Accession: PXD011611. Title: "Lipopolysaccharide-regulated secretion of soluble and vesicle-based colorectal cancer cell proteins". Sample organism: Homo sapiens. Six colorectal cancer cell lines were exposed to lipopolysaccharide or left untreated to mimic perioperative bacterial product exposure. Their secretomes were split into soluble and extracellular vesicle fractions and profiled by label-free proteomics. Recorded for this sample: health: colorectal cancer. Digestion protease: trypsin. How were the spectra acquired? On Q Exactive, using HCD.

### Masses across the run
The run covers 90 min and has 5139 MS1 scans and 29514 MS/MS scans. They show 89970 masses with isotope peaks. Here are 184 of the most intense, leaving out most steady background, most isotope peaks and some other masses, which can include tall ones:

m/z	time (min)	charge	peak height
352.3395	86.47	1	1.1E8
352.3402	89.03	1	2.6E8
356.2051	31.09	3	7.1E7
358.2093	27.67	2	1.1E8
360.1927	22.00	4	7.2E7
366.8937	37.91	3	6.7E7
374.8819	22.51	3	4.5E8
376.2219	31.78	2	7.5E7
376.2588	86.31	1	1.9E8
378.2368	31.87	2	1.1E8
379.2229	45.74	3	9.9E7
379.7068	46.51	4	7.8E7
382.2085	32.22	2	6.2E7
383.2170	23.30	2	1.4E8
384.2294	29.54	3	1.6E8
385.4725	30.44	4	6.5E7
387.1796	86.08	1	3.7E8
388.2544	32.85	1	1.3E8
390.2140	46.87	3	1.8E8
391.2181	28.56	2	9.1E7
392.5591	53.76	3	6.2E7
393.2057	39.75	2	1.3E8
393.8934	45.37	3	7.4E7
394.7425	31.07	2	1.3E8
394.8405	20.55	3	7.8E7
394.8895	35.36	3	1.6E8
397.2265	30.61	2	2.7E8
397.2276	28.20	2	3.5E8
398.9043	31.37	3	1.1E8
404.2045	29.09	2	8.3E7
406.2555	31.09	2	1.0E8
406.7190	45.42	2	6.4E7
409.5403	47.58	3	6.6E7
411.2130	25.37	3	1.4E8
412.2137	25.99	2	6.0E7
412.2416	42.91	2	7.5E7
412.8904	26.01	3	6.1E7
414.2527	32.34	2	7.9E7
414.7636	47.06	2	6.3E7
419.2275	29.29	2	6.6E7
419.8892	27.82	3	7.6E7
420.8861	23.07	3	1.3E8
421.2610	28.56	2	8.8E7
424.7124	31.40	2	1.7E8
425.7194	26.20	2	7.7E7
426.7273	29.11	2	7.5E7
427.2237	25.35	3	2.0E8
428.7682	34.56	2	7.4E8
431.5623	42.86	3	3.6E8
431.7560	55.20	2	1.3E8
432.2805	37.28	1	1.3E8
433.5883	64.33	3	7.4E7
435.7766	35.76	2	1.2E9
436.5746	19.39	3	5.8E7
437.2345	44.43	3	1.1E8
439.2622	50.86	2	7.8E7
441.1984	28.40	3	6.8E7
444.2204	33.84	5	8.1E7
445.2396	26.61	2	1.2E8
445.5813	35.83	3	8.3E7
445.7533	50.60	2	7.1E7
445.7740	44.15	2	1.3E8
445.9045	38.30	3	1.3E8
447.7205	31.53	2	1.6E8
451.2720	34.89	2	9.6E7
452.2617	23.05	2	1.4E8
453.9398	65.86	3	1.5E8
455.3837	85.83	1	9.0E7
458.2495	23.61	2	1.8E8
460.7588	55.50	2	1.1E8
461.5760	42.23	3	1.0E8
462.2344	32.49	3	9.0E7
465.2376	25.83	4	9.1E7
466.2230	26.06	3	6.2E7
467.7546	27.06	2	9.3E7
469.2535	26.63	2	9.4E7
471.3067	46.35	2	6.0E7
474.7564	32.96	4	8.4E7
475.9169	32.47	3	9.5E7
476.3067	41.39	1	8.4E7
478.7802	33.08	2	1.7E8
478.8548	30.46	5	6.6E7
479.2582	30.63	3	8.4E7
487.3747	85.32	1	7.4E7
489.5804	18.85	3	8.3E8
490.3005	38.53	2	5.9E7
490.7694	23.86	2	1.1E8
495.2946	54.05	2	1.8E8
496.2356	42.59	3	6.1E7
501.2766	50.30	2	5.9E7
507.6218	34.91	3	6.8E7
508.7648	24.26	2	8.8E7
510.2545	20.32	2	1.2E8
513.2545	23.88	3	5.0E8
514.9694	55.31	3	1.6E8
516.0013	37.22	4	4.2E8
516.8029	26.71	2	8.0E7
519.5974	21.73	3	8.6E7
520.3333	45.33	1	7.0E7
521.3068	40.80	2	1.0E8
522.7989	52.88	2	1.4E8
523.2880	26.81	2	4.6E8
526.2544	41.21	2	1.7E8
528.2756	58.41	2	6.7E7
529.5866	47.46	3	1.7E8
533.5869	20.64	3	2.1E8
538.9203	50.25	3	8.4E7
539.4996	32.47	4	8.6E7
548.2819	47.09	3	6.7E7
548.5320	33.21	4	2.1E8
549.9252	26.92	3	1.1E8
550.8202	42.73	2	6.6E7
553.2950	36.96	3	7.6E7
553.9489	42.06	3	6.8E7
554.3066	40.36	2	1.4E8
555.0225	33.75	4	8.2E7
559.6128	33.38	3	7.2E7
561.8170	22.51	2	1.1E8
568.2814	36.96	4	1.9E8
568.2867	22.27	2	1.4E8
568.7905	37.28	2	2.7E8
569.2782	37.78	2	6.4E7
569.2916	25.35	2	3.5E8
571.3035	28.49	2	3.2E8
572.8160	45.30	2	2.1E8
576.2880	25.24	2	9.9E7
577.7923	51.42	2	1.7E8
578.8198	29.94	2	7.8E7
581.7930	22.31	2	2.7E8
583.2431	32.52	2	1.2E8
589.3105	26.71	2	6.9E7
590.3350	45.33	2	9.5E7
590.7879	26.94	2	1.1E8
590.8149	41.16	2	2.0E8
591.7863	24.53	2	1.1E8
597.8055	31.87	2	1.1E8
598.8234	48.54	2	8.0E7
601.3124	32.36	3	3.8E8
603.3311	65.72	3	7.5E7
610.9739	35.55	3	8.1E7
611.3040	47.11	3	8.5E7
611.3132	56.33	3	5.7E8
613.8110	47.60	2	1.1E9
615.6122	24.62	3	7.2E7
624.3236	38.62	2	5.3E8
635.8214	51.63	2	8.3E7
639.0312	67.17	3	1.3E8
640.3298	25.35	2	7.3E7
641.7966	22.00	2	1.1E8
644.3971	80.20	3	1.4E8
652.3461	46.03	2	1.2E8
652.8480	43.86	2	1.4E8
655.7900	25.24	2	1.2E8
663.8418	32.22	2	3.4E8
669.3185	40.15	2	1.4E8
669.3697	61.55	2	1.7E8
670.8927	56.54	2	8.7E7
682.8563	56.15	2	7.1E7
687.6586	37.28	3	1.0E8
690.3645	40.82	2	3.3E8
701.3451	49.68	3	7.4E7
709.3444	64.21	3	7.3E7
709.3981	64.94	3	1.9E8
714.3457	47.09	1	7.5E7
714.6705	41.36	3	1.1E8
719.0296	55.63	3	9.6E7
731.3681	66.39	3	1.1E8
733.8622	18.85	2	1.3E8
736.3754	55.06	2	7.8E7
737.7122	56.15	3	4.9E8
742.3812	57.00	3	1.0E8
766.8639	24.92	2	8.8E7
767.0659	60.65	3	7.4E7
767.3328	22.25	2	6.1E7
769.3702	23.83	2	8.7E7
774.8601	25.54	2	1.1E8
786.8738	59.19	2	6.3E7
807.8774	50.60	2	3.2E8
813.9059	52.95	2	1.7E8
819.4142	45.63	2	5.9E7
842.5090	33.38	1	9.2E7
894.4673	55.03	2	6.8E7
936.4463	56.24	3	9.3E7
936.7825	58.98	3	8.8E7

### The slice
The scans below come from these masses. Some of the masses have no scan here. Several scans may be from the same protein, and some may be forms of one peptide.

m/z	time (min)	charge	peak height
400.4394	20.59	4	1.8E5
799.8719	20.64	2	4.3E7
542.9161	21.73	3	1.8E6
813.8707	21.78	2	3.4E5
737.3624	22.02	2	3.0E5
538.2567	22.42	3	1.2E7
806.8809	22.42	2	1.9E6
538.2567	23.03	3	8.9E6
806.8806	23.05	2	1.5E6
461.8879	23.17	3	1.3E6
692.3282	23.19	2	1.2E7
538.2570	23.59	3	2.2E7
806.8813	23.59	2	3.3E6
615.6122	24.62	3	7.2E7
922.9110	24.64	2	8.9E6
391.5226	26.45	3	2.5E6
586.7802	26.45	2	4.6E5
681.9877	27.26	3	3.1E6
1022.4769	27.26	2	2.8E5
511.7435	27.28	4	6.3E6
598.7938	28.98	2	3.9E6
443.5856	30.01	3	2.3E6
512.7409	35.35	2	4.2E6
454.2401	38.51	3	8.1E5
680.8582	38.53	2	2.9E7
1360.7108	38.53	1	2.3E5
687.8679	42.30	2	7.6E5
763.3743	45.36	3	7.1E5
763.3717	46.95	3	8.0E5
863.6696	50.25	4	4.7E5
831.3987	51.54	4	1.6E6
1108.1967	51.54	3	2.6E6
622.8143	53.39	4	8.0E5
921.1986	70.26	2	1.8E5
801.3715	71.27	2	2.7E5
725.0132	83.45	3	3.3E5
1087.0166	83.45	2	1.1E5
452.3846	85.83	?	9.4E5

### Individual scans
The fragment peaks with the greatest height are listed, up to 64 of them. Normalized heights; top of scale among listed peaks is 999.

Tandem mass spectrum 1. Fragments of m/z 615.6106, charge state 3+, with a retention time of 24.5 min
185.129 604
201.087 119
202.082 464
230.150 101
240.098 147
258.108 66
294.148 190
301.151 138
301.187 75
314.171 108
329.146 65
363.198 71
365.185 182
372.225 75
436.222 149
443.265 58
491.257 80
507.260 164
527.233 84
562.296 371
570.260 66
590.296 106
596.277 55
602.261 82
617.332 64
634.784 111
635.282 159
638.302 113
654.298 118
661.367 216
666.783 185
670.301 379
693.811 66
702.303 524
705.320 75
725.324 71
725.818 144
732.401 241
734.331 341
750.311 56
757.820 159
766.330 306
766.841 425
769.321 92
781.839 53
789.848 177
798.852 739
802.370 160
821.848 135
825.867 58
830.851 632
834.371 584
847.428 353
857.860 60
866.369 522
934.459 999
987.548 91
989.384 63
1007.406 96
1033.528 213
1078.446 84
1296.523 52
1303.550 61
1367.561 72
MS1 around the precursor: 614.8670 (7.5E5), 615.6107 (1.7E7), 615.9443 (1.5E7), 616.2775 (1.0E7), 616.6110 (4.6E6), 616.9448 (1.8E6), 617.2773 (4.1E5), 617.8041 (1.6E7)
Explained peaks:
294.15,y2
365.19,y3
436.22,y4
507.26,y5
654.30,y6
769.32,y7
602.26,y10^2
666.78,y11^2
702.30,y12^2
766.33,y13^2
830.85,y14^2
866.37,y15^2
185.13,b2
314.17,b3
230.15,y2-CH4SO
301.19,y3-CH4SO
372.23,y4-CH4SO
443.27,y5-CH4SO
590.30,y6-CH4SO
705.32,y7-CH4SO
570.26,y10-CH4SO^2
634.78,y11-CH4SO^2
670.30,y12-CH4SO^2
734.33,y13-CH4SO^2
757.82,y13-NH3^2
798.85,y14-CH4SO^2
821.85,y14-H2O^2
834.37,y15-CH4SO^2
857.86,y15-NH3^2
329.15,int AEQ
635.28,y11-CH4SO^2 isotope
Top hit: LAEQAERYDDM(+15.99)AAAM(+15.99)K (98%)
From: 14-3-3 protein beta/alpha (YWHAB, P31946) (or a close relative)

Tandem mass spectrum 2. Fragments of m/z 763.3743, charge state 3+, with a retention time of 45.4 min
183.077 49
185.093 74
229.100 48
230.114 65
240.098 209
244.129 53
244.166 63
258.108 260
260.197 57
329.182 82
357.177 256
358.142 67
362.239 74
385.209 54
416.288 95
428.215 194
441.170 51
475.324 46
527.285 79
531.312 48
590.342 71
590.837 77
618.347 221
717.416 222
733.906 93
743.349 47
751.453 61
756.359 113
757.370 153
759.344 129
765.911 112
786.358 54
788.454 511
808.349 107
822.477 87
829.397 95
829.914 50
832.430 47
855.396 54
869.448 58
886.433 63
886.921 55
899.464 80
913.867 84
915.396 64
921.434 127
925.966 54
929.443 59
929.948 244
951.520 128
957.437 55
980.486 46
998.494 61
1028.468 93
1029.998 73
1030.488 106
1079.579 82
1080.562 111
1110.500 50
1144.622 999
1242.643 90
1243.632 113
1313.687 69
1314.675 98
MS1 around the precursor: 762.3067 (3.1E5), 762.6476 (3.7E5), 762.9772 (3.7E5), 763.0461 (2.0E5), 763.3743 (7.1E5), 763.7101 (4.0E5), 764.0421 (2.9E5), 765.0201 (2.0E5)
Explained peaks:
362.24,y3
475.32,y4
822.48,y7
951.52,y8
1079.58,y9
1242.64,y10
1313.69,y11
886.43,y15^2
929.95,y16^2
1030.00,y18^2
230.11,b2
921.43,y16-NH3^2
957.44,b9-H2O
1028.47,b10-H2O
757.37,parent-H2O^3
Top hit: QTTVSNSQ(+0.98)QAYQEAFEISKK (30%); else QTTVSNSQQ(+0.98)AYQEAFEISKK (25%); else QTTVSNSQQAYQ(+0.98)EAFEISKK (20%); else QTTVSN(+0.98)SQQAYQEAFEISKK (20%)
These differ only in where the modification sits.
From: 14-3-3 protein beta/alpha (YWHAB, P31946)

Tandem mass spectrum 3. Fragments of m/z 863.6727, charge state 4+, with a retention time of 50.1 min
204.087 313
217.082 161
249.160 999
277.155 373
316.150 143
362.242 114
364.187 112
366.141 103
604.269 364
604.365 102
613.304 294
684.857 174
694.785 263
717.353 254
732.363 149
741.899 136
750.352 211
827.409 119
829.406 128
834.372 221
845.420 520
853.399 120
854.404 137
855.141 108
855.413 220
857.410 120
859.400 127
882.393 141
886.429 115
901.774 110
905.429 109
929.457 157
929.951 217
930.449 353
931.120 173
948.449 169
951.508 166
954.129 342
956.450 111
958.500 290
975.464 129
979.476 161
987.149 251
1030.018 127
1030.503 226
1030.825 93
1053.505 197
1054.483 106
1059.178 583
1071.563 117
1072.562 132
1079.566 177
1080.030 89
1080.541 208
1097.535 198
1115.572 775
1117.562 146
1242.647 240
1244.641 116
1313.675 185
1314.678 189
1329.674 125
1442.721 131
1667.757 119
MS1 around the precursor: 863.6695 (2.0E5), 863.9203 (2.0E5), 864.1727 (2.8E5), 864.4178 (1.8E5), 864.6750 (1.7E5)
Explained peaks:
362.24,y3
604.37,y5
951.51,y8
1079.57,y9
1242.65,y10
1313.68,y11
1442.72,y12
829.41,y14^2
886.43,y15^2
929.95,y16^2
979.48,y17^2
1030.02,y18^2
1080.54,y19^2
930.45,y25^3
954.13,y26^3
987.15,y27^3
1059.18,y29^3
277.16,b2
364.19,b3
750.35,b7
613.30,y10-NH3^2
732.36,b7-H2O
249.16,a2
859.40,parent-NH3^4
217.08,int SE
316.15,int SEV
1314.68,y11 isotope
Top hit: YLSEVASGDNKQTTVSNSQQ(+0.98)AYQEAFEISKK (85%); else YLSEVASGDNKQTTVSNSQ(+0.98)QAYQEAFEISKK (10%)
These differ only in where the modification sits.
From: 14-3-3 protein beta/alpha (YWHAB, P31946)

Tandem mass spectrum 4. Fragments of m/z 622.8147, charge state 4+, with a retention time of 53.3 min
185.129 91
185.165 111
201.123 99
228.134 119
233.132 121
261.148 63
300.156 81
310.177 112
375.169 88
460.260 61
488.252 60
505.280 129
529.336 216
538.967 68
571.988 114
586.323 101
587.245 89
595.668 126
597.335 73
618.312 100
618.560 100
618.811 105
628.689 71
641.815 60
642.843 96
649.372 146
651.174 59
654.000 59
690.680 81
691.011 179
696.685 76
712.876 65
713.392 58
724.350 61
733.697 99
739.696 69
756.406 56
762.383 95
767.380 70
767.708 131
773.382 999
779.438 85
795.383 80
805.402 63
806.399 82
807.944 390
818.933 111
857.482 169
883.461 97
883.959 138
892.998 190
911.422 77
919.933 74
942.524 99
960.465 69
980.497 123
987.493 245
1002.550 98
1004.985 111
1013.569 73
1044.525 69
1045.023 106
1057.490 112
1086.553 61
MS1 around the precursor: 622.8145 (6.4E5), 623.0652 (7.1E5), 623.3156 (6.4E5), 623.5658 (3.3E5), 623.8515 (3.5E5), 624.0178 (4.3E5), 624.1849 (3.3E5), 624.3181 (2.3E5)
Explained peaks:
310.18,y2
597.34,y10^2
762.38,y13^2
818.93,y14^2
883.46,y15^2
980.50,y17^2
654.00,y17^3
1044.53,y18^2
696.69,y18^3
739.70,y19^3
773.38,y20^3
806.40,y21^3
1004.99,b18^2
618.31,parent-H2O^4
618.56,parent-NH3^4
618.81,parent-NH3^4 isotope
883.96,y15^2 isotope
1045.02,y18^2 isotope
Top hit: AVTEQGHELSNEERN(+0.98)LLSVAYK (75%); else AVTEQGHELSN(+0.98)EERNLLSVAYK (20%)
These differ only in where the modification sits.
From: 14-3-3 protein beta/alpha (YWHAB, P31946)

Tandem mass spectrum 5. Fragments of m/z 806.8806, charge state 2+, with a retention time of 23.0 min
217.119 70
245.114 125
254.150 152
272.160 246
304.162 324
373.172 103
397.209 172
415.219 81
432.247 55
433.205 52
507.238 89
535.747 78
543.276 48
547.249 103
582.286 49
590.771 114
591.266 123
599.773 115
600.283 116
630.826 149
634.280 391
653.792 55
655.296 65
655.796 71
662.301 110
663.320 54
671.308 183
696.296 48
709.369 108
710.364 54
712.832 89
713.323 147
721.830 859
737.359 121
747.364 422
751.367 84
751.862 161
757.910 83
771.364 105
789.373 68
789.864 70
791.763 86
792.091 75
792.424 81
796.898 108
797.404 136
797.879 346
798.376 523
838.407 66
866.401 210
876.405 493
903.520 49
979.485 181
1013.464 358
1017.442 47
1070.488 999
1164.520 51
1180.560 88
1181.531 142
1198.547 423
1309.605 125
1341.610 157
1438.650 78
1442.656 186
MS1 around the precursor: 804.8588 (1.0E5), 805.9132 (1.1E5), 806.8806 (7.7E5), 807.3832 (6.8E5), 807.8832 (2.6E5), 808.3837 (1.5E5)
Explained peaks:
304.16,y2
433.21,y3
547.25,y4
634.28,y5
747.36,y6
876.41,y7
1013.46,y8
507.24,y8^2
1070.49,y9
535.75,y9^2
1198.55,y10
599.77,y10^2
1341.61,y11
671.31,y11^2
1442.66,y12
721.83,y12^2
771.36,y13^2
272.16,b3
415.22,b4
543.28,b5
737.36,b7
866.40,b8
979.49,b9
1180.56,b11
1309.61,b12
1438.65,b13
1181.53,y10-NH3
590.77,y10-H2O^2
591.27,y10-NH3^2
662.30,y11-H2O^2
712.83,y12-H2O^2
713.32,y12-NH3^2
254.15,b3-H2O
397.21,b4-H2O
582.29,b6-H2O
709.37,a7
838.41,a8
797.88,parent-H2O^2
798.38,parent-NH3^2
217.12,int TE(+14.02)-CO
245.11,int TE(+14.02)
373.17,int TE(+14.02)Q
Top hit: AVTE(+14.02)QGHELSNEER (90%)
From: 14-3-3 protein beta/alpha (YWHAB, P31946)

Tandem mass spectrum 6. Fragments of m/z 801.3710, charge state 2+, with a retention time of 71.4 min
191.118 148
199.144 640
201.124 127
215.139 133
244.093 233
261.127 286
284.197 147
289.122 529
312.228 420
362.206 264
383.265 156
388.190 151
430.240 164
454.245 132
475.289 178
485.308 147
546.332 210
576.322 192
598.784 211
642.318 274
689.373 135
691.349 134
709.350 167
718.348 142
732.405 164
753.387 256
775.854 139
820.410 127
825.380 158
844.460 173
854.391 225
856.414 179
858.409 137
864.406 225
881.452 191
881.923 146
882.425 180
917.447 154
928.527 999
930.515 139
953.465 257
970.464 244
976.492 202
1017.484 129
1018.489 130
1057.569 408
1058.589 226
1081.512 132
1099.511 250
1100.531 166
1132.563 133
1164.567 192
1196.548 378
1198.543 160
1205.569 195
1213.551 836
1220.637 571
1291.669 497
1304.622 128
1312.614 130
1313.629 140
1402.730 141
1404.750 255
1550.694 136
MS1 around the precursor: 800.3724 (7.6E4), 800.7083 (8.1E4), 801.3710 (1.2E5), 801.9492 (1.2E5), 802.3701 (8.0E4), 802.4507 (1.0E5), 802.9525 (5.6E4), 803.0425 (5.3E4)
Explained peaks: no assignments
Top hit: unassigned

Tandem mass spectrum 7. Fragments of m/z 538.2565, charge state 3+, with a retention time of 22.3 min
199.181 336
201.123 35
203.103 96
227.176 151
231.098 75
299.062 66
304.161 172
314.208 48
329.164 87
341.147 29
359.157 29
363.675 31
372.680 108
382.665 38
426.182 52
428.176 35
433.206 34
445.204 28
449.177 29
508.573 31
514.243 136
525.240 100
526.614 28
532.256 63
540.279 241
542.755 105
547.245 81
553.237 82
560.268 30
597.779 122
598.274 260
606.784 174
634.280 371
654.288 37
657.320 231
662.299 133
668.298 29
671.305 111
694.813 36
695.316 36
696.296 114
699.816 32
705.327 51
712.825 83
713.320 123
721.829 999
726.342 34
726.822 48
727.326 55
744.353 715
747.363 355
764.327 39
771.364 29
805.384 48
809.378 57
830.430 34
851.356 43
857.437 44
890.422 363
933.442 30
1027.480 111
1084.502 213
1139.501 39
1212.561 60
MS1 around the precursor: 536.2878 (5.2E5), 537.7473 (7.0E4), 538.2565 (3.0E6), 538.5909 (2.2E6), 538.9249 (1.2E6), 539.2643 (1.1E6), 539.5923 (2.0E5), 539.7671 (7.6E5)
Same neutral mass as scan 5, in a different charge state. A modification may sit on another residue here, which would move the fragments between the two sites. Recurring here: that scan's y2, y3, y4, y5, y6, y11^2, y12^2 and y13^2.
Explained peaks:
304.16,y2
433.21,y3
547.25,y4
634.28,y5
747.36,y6
890.42,y7
1027.48,y8
514.24,y8^2
1084.50,y9
542.76,y9^2
1212.56,y10
606.78,y10^2
671.31,y11^2
721.83,y12^2
771.36,y13^2
597.78,y10-H2O^2
598.27,y10-NH3^2
662.30,y11-H2O^2
712.83,y12-H2O^2
713.32,y12-NH3^2
705.33,b7-H2O
532.26,parent-H2O^3
201.12,int VT
203.10,int TE-CO
231.10,int TE
341.15,int TEQ-H2O
359.16,int TEQ
Top hit: AVTEQGHE(+14.02)LSNEER (90%)
From: 14-3-3 protein beta/alpha (YWHAB, P31946)

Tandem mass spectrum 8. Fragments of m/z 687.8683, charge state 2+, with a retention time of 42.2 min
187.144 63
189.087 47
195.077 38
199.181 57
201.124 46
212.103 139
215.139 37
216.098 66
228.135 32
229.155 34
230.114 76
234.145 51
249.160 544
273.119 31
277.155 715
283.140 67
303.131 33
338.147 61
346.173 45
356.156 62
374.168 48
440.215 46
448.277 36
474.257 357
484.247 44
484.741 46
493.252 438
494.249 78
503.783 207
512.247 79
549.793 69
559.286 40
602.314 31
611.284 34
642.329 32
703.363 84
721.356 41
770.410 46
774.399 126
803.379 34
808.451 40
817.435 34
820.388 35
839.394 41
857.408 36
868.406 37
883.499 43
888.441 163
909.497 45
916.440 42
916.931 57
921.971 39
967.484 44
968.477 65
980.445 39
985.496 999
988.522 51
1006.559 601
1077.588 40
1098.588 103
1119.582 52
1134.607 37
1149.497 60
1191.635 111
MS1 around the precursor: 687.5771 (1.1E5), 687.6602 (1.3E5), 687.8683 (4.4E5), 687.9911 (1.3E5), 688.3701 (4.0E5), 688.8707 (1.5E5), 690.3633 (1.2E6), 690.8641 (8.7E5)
Explained peaks:
234.15,y2
474.26,y4
602.31,y5
703.36,y6
774.40,y7
888.44,y8
985.50,y9
493.25,y9^2
1098.59,y10
549.79,y10^2
277.16,b2
967.48,y9-H2O
968.48,y9-NH3
484.25,y9-H2O^2
484.74,y9-NH3^2
249.16,a2
212.10,int PN
230.11,int TQ
283.14,int PNA
512.25,int PNATQ
Top hit: YLIPNATQPE(+14.02)SK (90%)
From: 14-3-3 protein beta/alpha (YWHAB, P31946)

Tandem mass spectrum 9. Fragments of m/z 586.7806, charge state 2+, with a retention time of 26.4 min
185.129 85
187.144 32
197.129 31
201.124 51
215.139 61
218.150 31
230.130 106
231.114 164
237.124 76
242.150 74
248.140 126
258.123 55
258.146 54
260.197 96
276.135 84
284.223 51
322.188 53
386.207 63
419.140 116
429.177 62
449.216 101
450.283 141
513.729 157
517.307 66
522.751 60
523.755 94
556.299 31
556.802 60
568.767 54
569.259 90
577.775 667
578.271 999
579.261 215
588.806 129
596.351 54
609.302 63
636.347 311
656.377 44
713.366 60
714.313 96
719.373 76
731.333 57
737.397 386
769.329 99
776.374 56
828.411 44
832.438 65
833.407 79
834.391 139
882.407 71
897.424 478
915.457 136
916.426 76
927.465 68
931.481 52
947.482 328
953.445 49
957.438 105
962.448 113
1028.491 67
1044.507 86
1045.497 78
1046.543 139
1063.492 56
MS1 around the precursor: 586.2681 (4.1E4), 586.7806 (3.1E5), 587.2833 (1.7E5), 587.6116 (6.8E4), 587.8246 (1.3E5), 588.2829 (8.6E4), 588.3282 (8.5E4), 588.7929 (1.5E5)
Explained peaks:
450.28,y3
636.35,y5
737.40,y6
897.42,y7
449.22,y7^2
1044.51,y8
522.75,y8^2
276.14,b2
513.73,b8^2
258.12,b2-H2O
419.14,b3-NH3
248.14,a2
577.78,parent-H2O^2
578.27,parent-NH3^2
Top hit: QFC(+57.02)TGEFRK (99%)
From: Peptidyl-prolyl cis-trans isomerase H (PPIH, O43447)

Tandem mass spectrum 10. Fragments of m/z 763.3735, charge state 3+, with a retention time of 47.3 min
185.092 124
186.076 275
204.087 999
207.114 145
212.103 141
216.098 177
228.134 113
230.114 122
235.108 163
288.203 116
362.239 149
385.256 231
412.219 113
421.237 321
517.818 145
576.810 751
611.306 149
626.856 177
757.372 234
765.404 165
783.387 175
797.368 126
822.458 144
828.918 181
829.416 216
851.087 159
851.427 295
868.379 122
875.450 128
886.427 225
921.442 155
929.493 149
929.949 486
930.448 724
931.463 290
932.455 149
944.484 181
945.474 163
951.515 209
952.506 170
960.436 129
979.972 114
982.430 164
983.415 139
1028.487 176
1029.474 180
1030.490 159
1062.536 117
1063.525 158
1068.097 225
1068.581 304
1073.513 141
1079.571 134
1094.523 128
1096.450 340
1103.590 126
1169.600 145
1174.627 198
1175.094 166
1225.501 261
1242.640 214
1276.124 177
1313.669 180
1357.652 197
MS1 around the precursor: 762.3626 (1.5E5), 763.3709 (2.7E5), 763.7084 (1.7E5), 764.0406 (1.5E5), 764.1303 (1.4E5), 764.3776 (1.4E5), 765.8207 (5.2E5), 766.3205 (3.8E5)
Compared with scan 3, this peptide measures about 1163.56 Da lighter. Recurring here: scan 3's y3, y8, y9, y10, y11, y15^2 and y16^2.
Explained peaks:
362.24,y3
822.46,y7
951.52,y8
1079.57,y9
1242.64,y10
1313.67,y11
828.92,y14^2
886.43,y15^2
929.95,y16^2
230.11,b2
1062.54,y9-NH3
921.44,y16-NH3^2
212.10,b2-H2O
412.22,b4-H2O
757.37,parent-H2O^3
829.42,y14^2 isotope
930.45,y16^2 isotope
Top hit: QTTVSN(+0.98)SQQAYQEAFEISKK (70%); else QTTVSNSQ(+0.98)QAYQEAFEISKK (15%); else QTTVSNSQQ(+0.98)AYQEAFEISKK (10%)
These differ only in where the modification sits.
From: 14-3-3 protein beta/alpha (YWHAB, P31946)

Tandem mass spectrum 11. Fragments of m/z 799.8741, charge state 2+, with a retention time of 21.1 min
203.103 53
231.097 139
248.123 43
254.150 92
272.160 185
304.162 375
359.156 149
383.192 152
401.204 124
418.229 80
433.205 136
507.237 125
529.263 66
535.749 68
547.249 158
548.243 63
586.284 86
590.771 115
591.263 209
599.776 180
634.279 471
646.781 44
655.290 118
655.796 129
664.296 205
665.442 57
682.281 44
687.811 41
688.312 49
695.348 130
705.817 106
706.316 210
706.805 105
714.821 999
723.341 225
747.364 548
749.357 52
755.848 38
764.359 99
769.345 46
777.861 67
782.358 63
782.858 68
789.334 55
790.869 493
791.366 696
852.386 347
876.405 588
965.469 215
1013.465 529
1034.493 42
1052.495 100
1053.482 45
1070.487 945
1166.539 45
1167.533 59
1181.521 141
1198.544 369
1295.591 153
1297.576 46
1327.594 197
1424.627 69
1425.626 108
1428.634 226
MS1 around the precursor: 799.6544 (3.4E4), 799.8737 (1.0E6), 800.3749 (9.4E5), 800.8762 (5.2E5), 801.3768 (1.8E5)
Compared with scan 5, this peptide measures about 14.01 Da lighter. Shared peaks include that scan's y6, y7, y8, y8^2, y9, y9^2, y10 and y10^2. Shifted by that mass: scan 5's b4 to 401.20, b5 to 529.26, b7 to 723.34, b8 to 852.39, b9 to 965.47.
Explained peaks:
304.16,y2
433.21,y3
547.25,y4
634.28,y5
747.36,y6
876.41,y7
1013.47,y8
507.24,y8^2
1070.49,y9
535.75,y9^2
1198.54,y10
599.78,y10^2
1327.59,y11
664.30,y11^2
1428.63,y12
714.82,y12^2
764.36,y13^2
272.16,b3
401.20,b4
529.26,b5
586.28,b6
723.34,b7
852.39,b8
965.47,b9
1052.50,b10
1166.54,b11
1295.59,b12
1424.63,b13
1181.52,y10-NH3
590.77,y10-H2O^2
591.26,y10-NH3^2
655.29,y11-H2O^2
705.82,y12-H2O^2
755.85,y13-NH3^2
254.15,b3-H2O
383.19,b4-H2O
706.32,b7-NH3
1034.49,b10-H2O
695.35,a7
790.87,parent-H2O^2
791.37,parent-NH3^2
203.10,int TE-CO
231.10,int TE
359.16,int TEQ
655.80,y11-H2O^2 isotope
1167.53,b11 isotope
1425.63,b13 isotope
Top hit: AVTEQGHELSNEER (99%)
From: 14-3-3 protein beta/alpha (YWHAB, P31946)

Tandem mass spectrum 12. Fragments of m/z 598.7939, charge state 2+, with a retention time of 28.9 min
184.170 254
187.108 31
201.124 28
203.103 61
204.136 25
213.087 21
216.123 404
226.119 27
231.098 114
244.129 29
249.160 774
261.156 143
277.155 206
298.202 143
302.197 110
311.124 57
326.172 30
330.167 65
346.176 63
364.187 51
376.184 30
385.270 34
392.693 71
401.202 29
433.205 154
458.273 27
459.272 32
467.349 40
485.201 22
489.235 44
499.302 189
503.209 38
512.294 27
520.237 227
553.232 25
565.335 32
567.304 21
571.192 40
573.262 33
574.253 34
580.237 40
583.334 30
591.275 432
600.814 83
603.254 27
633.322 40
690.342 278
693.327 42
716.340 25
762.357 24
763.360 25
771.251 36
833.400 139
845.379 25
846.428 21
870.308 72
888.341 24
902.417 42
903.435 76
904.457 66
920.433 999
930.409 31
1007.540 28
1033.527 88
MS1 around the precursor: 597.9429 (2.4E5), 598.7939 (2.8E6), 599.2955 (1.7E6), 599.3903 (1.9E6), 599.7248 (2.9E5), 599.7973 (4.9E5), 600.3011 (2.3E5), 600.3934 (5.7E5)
Explained peaks:
261.16,y2
376.18,y3
433.21,y4
520.24,y5
591.28,y6
690.34,y7
833.40,y8
920.43,y9
1033.53,y10
277.16,b2
364.19,b3
244.13,y2-NH3
503.21,y5-NH3
573.26,y6-H2O
574.25,y6-NH3
902.42,y9-H2O
346.18,b3-H2O
489.24,b4-H2O
249.16,a2
201.12,int LS
203.10,int SE(+14.02)-CO
213.09,int SE(+14.02)-H2O
231.10,int SE(+14.02)
330.17,int SE(+14.02)V
401.20,int SE(+14.02)VA
Top hit: YLSE(+14.02)VASGDNK (90%)
From: 14-3-3 protein beta/alpha (YWHAB, P31946)

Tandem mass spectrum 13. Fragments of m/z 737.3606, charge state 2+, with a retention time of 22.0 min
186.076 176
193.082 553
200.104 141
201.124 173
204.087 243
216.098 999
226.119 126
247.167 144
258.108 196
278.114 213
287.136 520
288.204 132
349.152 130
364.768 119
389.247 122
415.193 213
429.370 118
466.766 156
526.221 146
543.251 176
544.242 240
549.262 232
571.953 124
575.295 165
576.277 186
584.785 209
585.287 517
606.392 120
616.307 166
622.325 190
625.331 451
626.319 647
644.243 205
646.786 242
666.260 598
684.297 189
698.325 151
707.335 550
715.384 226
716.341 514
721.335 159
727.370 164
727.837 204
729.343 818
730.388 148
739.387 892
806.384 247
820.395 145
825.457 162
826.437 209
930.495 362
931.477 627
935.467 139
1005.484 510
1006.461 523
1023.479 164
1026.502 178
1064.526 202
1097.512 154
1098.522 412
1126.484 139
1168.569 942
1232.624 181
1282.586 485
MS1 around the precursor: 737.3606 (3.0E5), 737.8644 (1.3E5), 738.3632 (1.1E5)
Explained peaks:
193.08,y2
931.48,y9
216.10,b2
287.14,b3
415.19,b4
543.25,b5
1026.50,b9
1097.51,b10
549.26,b10^2
1168.57,b11
584.79,b11^2
585.29,y11-H2O^2
526.22,b5-NH3
576.28,b11-NH3^2
626.32,int PQ(+0.98)KEAA
Top hit: SQAQQPQ(+0.98)KEAALSS (65%); else SQAQQ(+0.98)PQKEAALSS (25%)
These differ only in where the modification sits.
From: Protein LSM12 (LSM12, Q3MHD2)

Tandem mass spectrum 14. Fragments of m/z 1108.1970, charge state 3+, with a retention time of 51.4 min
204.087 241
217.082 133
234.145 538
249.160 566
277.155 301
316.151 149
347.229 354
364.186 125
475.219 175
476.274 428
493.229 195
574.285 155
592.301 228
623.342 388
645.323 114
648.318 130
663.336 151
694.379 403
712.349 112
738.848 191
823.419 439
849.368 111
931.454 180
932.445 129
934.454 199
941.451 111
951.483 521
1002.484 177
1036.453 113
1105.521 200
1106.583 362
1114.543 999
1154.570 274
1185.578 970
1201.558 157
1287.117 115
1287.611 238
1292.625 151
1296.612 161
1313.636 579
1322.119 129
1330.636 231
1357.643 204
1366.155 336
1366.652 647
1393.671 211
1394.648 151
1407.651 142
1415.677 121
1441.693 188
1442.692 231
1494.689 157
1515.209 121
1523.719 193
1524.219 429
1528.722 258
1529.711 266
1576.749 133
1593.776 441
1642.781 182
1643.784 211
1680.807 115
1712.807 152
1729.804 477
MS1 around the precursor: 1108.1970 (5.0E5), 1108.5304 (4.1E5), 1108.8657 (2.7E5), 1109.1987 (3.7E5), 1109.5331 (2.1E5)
Relative to scan 3, this peptide measures about 129.09 Da lighter. Shared peaks include scan 3's b2 and b3. Moved by the same mass: scan 3's y12 to 1313.64 (y11 here).
Explained peaks:
234.15,y2
347.23,y3
476.27,y4
623.34,y5
694.38,y6
823.42,y7
951.48,y8
1114.54,y9
1185.58,y10
1313.64,y11
1441.69,y12
1528.72,y13
1642.78,y14
1729.80,y15
1287.12,y23^2
1330.64,y24^2
1366.16,y25^2
1415.68,y26^2
1523.72,y28^2
277.16,b2
364.19,b3
493.23,b4
592.30,b5
663.34,b6
1036.45,b10
1292.63,b12
1393.67,b13
1494.69,b14
1593.78,b15
1680.81,b16
941.45,b18^2
934.45,y8-NH3
1296.61,y11-NH3
648.32,y11-H2O^2
712.35,y12-H2O^2
1322.12,y24-NH3^2
1357.64,y25-NH3^2
1515.21,y28-NH3^2
475.22,b4-H2O
574.29,b5-H2O
645.32,b6-H2O
738.85,b14-H2O^2
1576.75,b15-NH3
932.45,b18-H2O^2
249.16,a2
217.08,int SE
316.15,int SEV
1287.61,y23^2 isotope
1366.65,y25^2 isotope
1442.69,y12 isotope
1524.22,y28^2 isotope
1643.78,y14 isotope
Top hit: YLSEVASGDNKQTTVSNSQQAYQEAFEISK (99%)
From: 14-3-3 protein beta/alpha (YWHAB, P31946)

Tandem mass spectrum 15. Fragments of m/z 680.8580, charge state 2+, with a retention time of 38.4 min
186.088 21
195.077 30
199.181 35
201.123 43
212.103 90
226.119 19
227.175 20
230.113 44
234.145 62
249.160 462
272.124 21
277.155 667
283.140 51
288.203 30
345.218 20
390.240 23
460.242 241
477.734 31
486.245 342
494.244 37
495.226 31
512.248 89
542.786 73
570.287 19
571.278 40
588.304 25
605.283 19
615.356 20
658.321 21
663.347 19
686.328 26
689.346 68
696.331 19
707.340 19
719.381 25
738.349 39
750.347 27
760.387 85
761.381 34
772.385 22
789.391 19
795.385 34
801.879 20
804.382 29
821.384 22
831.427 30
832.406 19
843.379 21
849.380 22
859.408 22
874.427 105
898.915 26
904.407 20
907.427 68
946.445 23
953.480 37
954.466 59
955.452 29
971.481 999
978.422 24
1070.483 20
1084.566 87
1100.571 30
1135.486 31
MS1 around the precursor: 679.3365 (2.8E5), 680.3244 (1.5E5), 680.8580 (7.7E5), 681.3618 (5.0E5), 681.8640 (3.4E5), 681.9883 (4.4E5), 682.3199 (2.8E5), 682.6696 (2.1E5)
Compared with scan 8, the neutral mass is about 14.02 Da lighter. The peaks in common include that scan's b2 and y2. Shifted by that mass: that scan's y4 to 460.24, y5 to 588.30, y6 to 689.35, y7 to 760.39, y8 to 874.43.
Explained peaks:
234.15,y2
460.24,y4
588.30,y5
689.35,y6
760.39,y7
874.43,y8
971.48,y9
486.25,y9^2
1084.57,y10
542.79,y10^2
277.16,b2
390.24,b3
570.29,y5-H2O
571.28,y5-NH3
477.73,y9-NH3^2
249.16,a2
186.09,int NA
199.18,int LI-CO
212.10,int PN
226.12,int QP
227.18,int LI
230.11,int TQ
283.14,int PNA
512.25,int PNATQ
Top hit: YLIPNATQPESK (99%)
From: 14-3-3 protein beta/alpha (YWHAB, P31946)

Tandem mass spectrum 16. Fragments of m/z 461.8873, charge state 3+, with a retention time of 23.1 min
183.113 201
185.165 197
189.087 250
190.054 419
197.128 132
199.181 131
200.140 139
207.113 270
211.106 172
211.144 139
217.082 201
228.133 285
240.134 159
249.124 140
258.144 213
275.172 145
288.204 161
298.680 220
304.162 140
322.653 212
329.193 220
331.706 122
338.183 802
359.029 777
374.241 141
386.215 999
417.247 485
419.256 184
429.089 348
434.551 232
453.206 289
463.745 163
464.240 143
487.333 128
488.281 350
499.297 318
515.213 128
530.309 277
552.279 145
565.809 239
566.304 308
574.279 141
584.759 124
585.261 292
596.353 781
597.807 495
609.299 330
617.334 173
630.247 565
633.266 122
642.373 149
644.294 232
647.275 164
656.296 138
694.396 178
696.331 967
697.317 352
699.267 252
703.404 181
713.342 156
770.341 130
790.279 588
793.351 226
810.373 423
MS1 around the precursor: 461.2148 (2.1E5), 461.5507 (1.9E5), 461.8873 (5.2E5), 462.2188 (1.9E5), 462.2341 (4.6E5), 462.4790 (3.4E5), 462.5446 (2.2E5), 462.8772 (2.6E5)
Explained peaks:
275.17,y2
374.24,y3
703.40,y6
597.81,y10^2
190.05,b1
258.14,y2-NH3
565.81,y10-CH4SO^2
Top hit: (+42.01)-M(+15.99)TM(+15.99)DKSELVQK (90%)
From: 14-3-3 protein beta/alpha (YWHAB, P31946)

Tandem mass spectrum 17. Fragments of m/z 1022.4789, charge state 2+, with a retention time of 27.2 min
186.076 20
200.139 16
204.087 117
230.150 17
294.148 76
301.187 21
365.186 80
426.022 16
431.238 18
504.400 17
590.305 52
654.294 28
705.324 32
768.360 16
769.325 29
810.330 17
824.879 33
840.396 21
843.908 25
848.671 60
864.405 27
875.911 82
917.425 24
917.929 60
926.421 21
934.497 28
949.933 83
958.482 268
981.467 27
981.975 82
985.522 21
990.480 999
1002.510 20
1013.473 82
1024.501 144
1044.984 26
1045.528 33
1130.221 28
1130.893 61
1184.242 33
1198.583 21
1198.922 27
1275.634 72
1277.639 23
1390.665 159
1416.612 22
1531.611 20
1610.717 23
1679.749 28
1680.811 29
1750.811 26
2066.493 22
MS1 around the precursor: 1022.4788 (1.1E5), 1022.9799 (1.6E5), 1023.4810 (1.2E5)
Compared with scan 1, the neutral mass is about 199.13 Da heavier. The peaks in common include that scan's y2, y3, y6 and y7.
Explained peaks:
294.15,y2
365.19,y3
654.29,y6
769.33,y7
200.14,b2
1275.63,b11
1390.67,b12
840.40,b15^2
1750.81,b16
875.91,b16^2
230.15,y2-CH4SO
301.19,y3-CH4SO
705.32,y7-CH4SO
990.48,parent-CH4SO^2
1013.47,parent-H2O^2
Top hit: AKLAEQAERYDDM(+15.99)AAAM(+15.99)K (90%)
From: 14-3-3 protein beta/alpha (YWHAB, P31946)

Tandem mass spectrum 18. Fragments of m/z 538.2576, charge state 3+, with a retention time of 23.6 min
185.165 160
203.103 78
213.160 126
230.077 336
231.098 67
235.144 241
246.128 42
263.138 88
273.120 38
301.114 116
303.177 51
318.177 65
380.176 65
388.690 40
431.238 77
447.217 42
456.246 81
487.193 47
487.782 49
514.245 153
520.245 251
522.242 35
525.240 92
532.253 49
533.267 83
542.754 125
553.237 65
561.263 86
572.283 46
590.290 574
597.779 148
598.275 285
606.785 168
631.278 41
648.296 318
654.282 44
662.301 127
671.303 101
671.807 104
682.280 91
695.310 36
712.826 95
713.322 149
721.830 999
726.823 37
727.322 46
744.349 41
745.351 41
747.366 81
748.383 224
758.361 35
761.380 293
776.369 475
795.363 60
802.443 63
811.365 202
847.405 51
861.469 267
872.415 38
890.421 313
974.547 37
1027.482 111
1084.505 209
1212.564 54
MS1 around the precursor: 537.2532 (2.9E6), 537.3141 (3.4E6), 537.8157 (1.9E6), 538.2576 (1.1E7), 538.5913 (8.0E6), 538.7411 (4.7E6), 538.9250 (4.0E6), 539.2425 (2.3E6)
The same precursor as scan 7. A modification may sit on another residue here, which would move the fragments between the two sites. Shared peaks include scan 7's y8, y8^2, y9, y9^2, y10, y10^2, y11^2 and y12^2.
Explained peaks:
318.18,y2
447.22,y3
561.26,y4
648.30,y5
761.38,y6
890.42,y7
1027.48,y8
514.25,y8^2
1084.51,y9
542.75,y9^2
1212.56,y10
606.79,y10^2
671.30,y11^2
721.83,y12^2
744.35,y6-NH3
872.42,y7-H2O
597.78,y10-H2O^2
598.28,y10-NH3^2
662.30,y11-H2O^2
712.83,y12-H2O^2
713.32,y12-NH3^2
532.25,parent-H2O^3
203.10,int TE-CO
231.10,int TE
671.81,y11^2 isotope
Top hit: AVTEQGHELSNEE(+14.02)R (80%); else AVTEQGHELSNE(+14.02)ER (5%); else something unlisted (15%)
These differ only in where the modification sits.
From: 14-3-3 protein beta/alpha (YWHAB, P31946)

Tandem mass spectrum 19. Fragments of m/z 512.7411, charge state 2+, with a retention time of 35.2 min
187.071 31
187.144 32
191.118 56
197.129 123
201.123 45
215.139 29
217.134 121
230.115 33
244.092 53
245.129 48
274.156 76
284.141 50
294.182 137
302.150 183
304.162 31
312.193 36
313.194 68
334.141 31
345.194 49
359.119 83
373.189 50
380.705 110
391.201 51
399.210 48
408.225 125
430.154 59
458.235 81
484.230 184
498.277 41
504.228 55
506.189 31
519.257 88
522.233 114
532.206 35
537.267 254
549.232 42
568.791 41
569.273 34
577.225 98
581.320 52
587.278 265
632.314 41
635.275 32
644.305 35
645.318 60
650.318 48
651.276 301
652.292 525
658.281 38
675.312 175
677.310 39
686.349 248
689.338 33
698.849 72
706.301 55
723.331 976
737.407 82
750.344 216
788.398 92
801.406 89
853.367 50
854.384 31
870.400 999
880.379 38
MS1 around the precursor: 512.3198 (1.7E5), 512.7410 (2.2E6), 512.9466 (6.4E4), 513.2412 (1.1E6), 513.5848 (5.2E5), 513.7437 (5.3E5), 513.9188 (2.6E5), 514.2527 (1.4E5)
Explained peaks:
294.18,y2
408.23,y3
537.27,y4
652.29,y5
723.33,y6
870.40,y7
484.23,y8^2
302.15,b3
373.19,b4
391.20,y3-NH3
519.26,y4-H2O
706.30,y6-NH3
853.37,y7-NH3
284.14,b3-H2O
274.16,a3
345.19,a4
504.23,parent-NH3^2
187.07,int AD
217.13,int PF-CO
244.09,int EN
245.13,int PF
334.14,int FAD
359.12,int DEN
430.15,int ADEN
506.19,int DENF
Top hit: GPFADENFK (99%)
From: Peptidyl-prolyl cis-trans isomerase H (PPIH, O43447)

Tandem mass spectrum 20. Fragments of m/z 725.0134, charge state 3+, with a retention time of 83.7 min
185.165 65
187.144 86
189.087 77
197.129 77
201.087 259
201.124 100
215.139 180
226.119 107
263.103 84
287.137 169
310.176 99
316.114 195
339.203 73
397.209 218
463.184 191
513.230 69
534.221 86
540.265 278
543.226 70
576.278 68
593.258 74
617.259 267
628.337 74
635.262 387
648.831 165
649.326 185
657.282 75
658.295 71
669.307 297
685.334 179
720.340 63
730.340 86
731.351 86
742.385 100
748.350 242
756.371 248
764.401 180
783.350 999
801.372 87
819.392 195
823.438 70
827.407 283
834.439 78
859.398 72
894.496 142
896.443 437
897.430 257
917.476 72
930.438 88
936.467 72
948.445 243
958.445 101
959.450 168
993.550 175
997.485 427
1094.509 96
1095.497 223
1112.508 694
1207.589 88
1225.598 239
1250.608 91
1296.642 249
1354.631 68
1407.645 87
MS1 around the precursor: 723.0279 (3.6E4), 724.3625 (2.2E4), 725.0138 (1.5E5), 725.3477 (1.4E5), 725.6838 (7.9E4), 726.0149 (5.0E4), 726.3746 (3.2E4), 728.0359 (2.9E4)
Explained peaks:
310.18,y2
397.21,y3
540.27,y4
669.31,y5
783.35,y6
896.44,y7
997.49,y8
1112.51,y9
1225.60,y10
1354.63,y11
635.26,b6
748.35,b7
819.39,b8
948.45,b9
1094.51,y9-H2O
1095.50,y9-NH3
1207.59,y10-H2O
1407.65,y12-H2O
617.26,b6-H2O
730.34,b7-H2O
801.37,b8-H2O
187.14,int TL-CO
197.13,int TL-H2O
201.09,int EA
215.14,int TL
263.10,int FD
316.11,int DEA
463.18,int AFDE
Top hit: TAFDEAIAELDTLNEE(+14.02)SYK (85%); else something unlisted (15%)
From: 14-3-3 protein beta/alpha (YWHAB, P31946)

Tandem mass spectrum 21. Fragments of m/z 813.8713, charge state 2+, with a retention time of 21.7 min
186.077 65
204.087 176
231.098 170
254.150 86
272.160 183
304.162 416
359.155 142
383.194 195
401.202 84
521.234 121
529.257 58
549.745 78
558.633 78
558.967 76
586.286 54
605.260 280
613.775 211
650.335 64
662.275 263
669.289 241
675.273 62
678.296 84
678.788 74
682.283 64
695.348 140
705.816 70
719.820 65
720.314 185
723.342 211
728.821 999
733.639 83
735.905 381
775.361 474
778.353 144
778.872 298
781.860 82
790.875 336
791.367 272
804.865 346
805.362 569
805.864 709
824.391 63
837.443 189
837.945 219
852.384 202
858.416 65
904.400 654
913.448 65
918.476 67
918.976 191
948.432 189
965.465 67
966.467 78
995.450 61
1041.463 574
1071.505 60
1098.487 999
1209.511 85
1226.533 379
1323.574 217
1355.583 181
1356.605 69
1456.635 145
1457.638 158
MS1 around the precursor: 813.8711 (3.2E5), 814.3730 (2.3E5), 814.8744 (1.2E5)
Compared with scan 11, the neutral mass is about 27.99 Da heavier. The peaks in common include that scan's b3, b4, b5, b6, b7, b8, b9 and y2. Shifted by that mass: scan 11's b12 to 1323.57, y5 to 662.28, y6 to 775.36, y7 to 904.40, y8 to 1041.46.
Explained peaks:
304.16,y2
662.28,y5
775.36,y6
904.40,y7
1041.46,y8
521.23,y8^2
1098.49,y9
549.75,y9^2
1226.53,y10
613.78,y10^2
1355.58,y11
678.30,y11^2
1456.64,y12
728.82,y12^2
778.35,y13^2
272.16,b3
401.20,b4
529.26,b5
586.29,b6
723.34,b7
852.38,b8
965.47,b9
1323.57,b12
1209.51,y10-NH3
605.26,y10-NH3^2
669.29,y11-H2O^2
719.82,y12-H2O^2
720.31,y12-NH3^2
254.15,b3-H2O
383.19,b4-H2O
948.43,b9-NH3
695.35,a7
824.39,a8
804.87,parent-H2O^2
805.36,parent-NH3^2
231.10,int TE
359.16,int TEQ
805.86,parent-NH3^2 isotope
966.47,b9 isotope
1457.64,y12 isotope
Top hit: AVTEQGHELS(+27.99)NEER (85%); else something unlisted (15%)
From: 14-3-3 protein beta/alpha (YWHAB, P31946)

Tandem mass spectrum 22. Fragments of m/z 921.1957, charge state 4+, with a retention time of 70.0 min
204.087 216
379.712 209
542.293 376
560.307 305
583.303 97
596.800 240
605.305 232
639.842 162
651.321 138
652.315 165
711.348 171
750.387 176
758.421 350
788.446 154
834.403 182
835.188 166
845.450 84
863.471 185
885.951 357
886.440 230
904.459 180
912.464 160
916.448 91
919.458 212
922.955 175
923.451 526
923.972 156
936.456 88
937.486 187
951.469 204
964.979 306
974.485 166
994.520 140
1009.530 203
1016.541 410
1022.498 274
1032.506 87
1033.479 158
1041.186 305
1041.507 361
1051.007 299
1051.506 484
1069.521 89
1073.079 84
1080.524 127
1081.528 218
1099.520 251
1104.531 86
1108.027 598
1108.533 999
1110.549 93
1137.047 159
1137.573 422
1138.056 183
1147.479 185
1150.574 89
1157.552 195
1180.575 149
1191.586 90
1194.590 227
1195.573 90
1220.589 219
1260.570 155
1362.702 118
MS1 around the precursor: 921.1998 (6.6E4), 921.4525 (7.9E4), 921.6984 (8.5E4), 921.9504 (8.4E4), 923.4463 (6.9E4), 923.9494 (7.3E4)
Explained peaks:
1180.58,y10
885.95,y16^2
936.46,y17^2
964.98,y18^2
1022.50,y19^2
1051.01,y20^2
1108.03,y21^2
1157.55,y22^2
1194.59,y33^3
750.39,b6
863.47,b7
1220.59,b11
1069.52,b21^2
886.44,b25^3
1099.52,y21-NH3^2
845.45,b7-H2O
1104.53,b22-NH3^2
916.45,parent-H2O^4
1051.51,y20^2 isotope
1108.53,y21^2 isotope
Top hit: VIKDFM(+15.99)IQGGDFVNGDGTGVASIYRGPFADENFK via the M+1 peak (75%); else VIKDFM(+15.99)IQGGDFVN(+0.98)GDGTGVASIYRGPFADENFK (10%); else something unlisted (15%)
Either deamidation, or the instrument picked a heavier isotope.
From: Peptidyl-prolyl cis-trans isomerase H (PPIH, O43447)

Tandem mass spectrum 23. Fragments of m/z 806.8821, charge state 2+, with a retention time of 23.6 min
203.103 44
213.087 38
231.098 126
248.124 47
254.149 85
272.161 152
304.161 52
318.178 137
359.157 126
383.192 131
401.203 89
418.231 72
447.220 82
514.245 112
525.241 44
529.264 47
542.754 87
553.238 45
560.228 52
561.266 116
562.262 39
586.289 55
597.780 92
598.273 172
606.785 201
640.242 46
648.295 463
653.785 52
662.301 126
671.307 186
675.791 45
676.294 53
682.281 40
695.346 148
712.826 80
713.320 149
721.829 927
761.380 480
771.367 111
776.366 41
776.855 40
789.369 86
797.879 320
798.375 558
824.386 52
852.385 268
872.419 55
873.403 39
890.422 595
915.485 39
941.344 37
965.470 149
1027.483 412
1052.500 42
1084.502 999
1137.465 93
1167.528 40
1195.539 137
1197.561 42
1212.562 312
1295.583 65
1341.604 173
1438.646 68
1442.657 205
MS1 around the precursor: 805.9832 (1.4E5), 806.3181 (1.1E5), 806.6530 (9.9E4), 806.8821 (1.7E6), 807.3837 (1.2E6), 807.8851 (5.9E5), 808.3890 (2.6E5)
Same neutral mass as scan 7, at another charge. A modification may sit on another residue here, which would move the fragments between the two sites. The peaks in common include scan 7's y8^2, y9, y9^2, y10, y10^2, y11^2, y12^2 and y13^2.
Explained peaks:
318.18,y2
447.22,y3
561.27,y4
648.30,y5
761.38,y6
890.42,y7
1027.48,y8
514.25,y8^2
1084.50,y9
542.75,y9^2
1212.56,y10
606.79,y10^2
1341.60,y11
671.31,y11^2
1442.66,y12
721.83,y12^2
771.37,y13^2
272.16,b3
401.20,b4
529.26,b5
586.29,b6
852.39,b8
965.47,b9
1052.50,b10
1295.58,b12
1438.65,b13
872.42,y7-H2O
873.40,y7-NH3
1195.54,y10-NH3
597.78,y10-H2O^2
598.27,y10-NH3^2
662.30,y11-H2O^2
712.83,y12-H2O^2
713.32,y12-NH3^2
254.15,b3-H2O
383.19,b4-H2O
824.39,a8
797.88,parent-H2O^2
798.38,parent-NH3^2
203.10,int TE-CO
213.09,int TE-H2O
231.10,int TE
359.16,int TEQ
Top hit: AVTEQGHELSNEE(+14.02)R (75%); else AVTEQGHELSNE(+14.02)ER (15%)
These differ only in where the modification sits.
From: 14-3-3 protein beta/alpha (YWHAB, P31946)

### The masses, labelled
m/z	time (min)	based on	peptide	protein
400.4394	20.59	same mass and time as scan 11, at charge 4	AVTEQGHELSNEER	YWHAB
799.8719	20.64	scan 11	AVTEQGHELSNEER	YWHAB
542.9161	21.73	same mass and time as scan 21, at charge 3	AVTEQGHELS(+27.99)NEER	YWHAB
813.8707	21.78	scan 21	AVTEQGHELS(+27.99)NEER	YWHAB
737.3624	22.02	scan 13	SQAQQPQ(+0.98)KEAALSS (site uncertain)	LSM12
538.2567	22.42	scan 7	AVTEQGHE(+14.02)LSNEER	YWHAB
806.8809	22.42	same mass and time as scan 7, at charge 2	AVTEQGHE(+14.02)LSNEER	YWHAB
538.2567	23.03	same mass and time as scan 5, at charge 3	AVTE(+14.02)QGHELSNEER	YWHAB
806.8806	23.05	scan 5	AVTE(+14.02)QGHELSNEER	YWHAB
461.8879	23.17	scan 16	(+42.01)-M(+15.99)TM(+15.99)DKSELVQK	YWHAB
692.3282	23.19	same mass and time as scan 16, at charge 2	(+42.01)-M(+15.99)TM(+15.99)DKSELVQK	YWHAB
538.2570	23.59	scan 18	AVTEQGHELSNEE(+14.02)R (site uncertain)	YWHAB
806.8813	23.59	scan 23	AVTEQGHELSNEE(+14.02)R (site uncertain)	YWHAB
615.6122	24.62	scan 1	LAEQAERYDDM(+15.99)AAAM(+15.99)K	YWHAB (or a close relative)
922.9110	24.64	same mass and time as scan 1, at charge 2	LAEQAERYDDM(+15.99)AAAM(+15.99)K	YWHAB (or a close relative)
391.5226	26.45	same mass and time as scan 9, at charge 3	QFC(+57.02)TGEFRK	PPIH
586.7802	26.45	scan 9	QFC(+57.02)TGEFRK	PPIH
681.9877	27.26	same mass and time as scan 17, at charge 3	AKLAEQAERYDDM(+15.99)AAAM(+15.99)K	YWHAB
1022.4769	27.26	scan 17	AKLAEQAERYDDM(+15.99)AAAM(+15.99)K	YWHAB
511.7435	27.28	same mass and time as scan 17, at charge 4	AKLAEQAERYDDM(+15.99)AAAM(+15.99)K	YWHAB
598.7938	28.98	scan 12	YLSE(+14.02)VASGDNK	YWHAB
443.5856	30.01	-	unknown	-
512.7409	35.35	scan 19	GPFADENFK	PPIH
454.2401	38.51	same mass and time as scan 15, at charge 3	YLIPNATQPESK	YWHAB
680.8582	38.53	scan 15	YLIPNATQPESK	YWHAB
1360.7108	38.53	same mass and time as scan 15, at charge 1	YLIPNATQPESK	YWHAB
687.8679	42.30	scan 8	YLIPNATQPE(+14.02)SK	YWHAB
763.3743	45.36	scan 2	QTTVSNSQ(+0.98)QAYQEAFEISKK (site uncertain)	YWHAB
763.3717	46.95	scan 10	QTTVSN(+0.98)SQQAYQEAFEISKK (site uncertain)	YWHAB
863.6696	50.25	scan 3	YLSEVASGDNKQTTVSNSQQ(+0.98)AYQEAFEISKK (site uncertain)	YWHAB
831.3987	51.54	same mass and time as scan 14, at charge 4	YLSEVASGDNKQTTVSNSQQAYQEAFEISK	YWHAB
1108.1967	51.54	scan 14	YLSEVASGDNKQTTVSNSQQAYQEAFEISK	YWHAB
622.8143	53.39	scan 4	AVTEQGHELSNEERN(+0.98)LLSVAYK (site uncertain)	YWHAB
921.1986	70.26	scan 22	VIKDFM(+15.99)IQGGDFVNGDGTGVASIYRGPFADENFK via the M+1 peak (uncertain)	PPIH
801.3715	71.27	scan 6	unknown	-
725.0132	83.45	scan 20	TAFDEAIAELDTLNEE(+14.02)SYK	YWHAB
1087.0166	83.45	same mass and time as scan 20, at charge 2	TAFDEAIAELDTLNEE(+14.02)SYK	YWHAB
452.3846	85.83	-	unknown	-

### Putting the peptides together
- Scans 1, 2, 3, 4, 5, 7, 8, 10, 11, 12, 14, 15, 16, 17, 18, 20, 21 and 23: 11 peptides of 14-3-3 protein beta/alpha (YWHAB, P31946). These scans cover residues 1-51, 106-117, 130-160 and 196-214 of its 246 residues. 1 of the peptides could also come from a close relative.
- Scans 9, 19 and 22: 3 peptides of Peptidyl-prolyl cis-trans isomerase H (PPIH, O43447). These scans cover residues 45-53 and 68-101 of its 177 residues.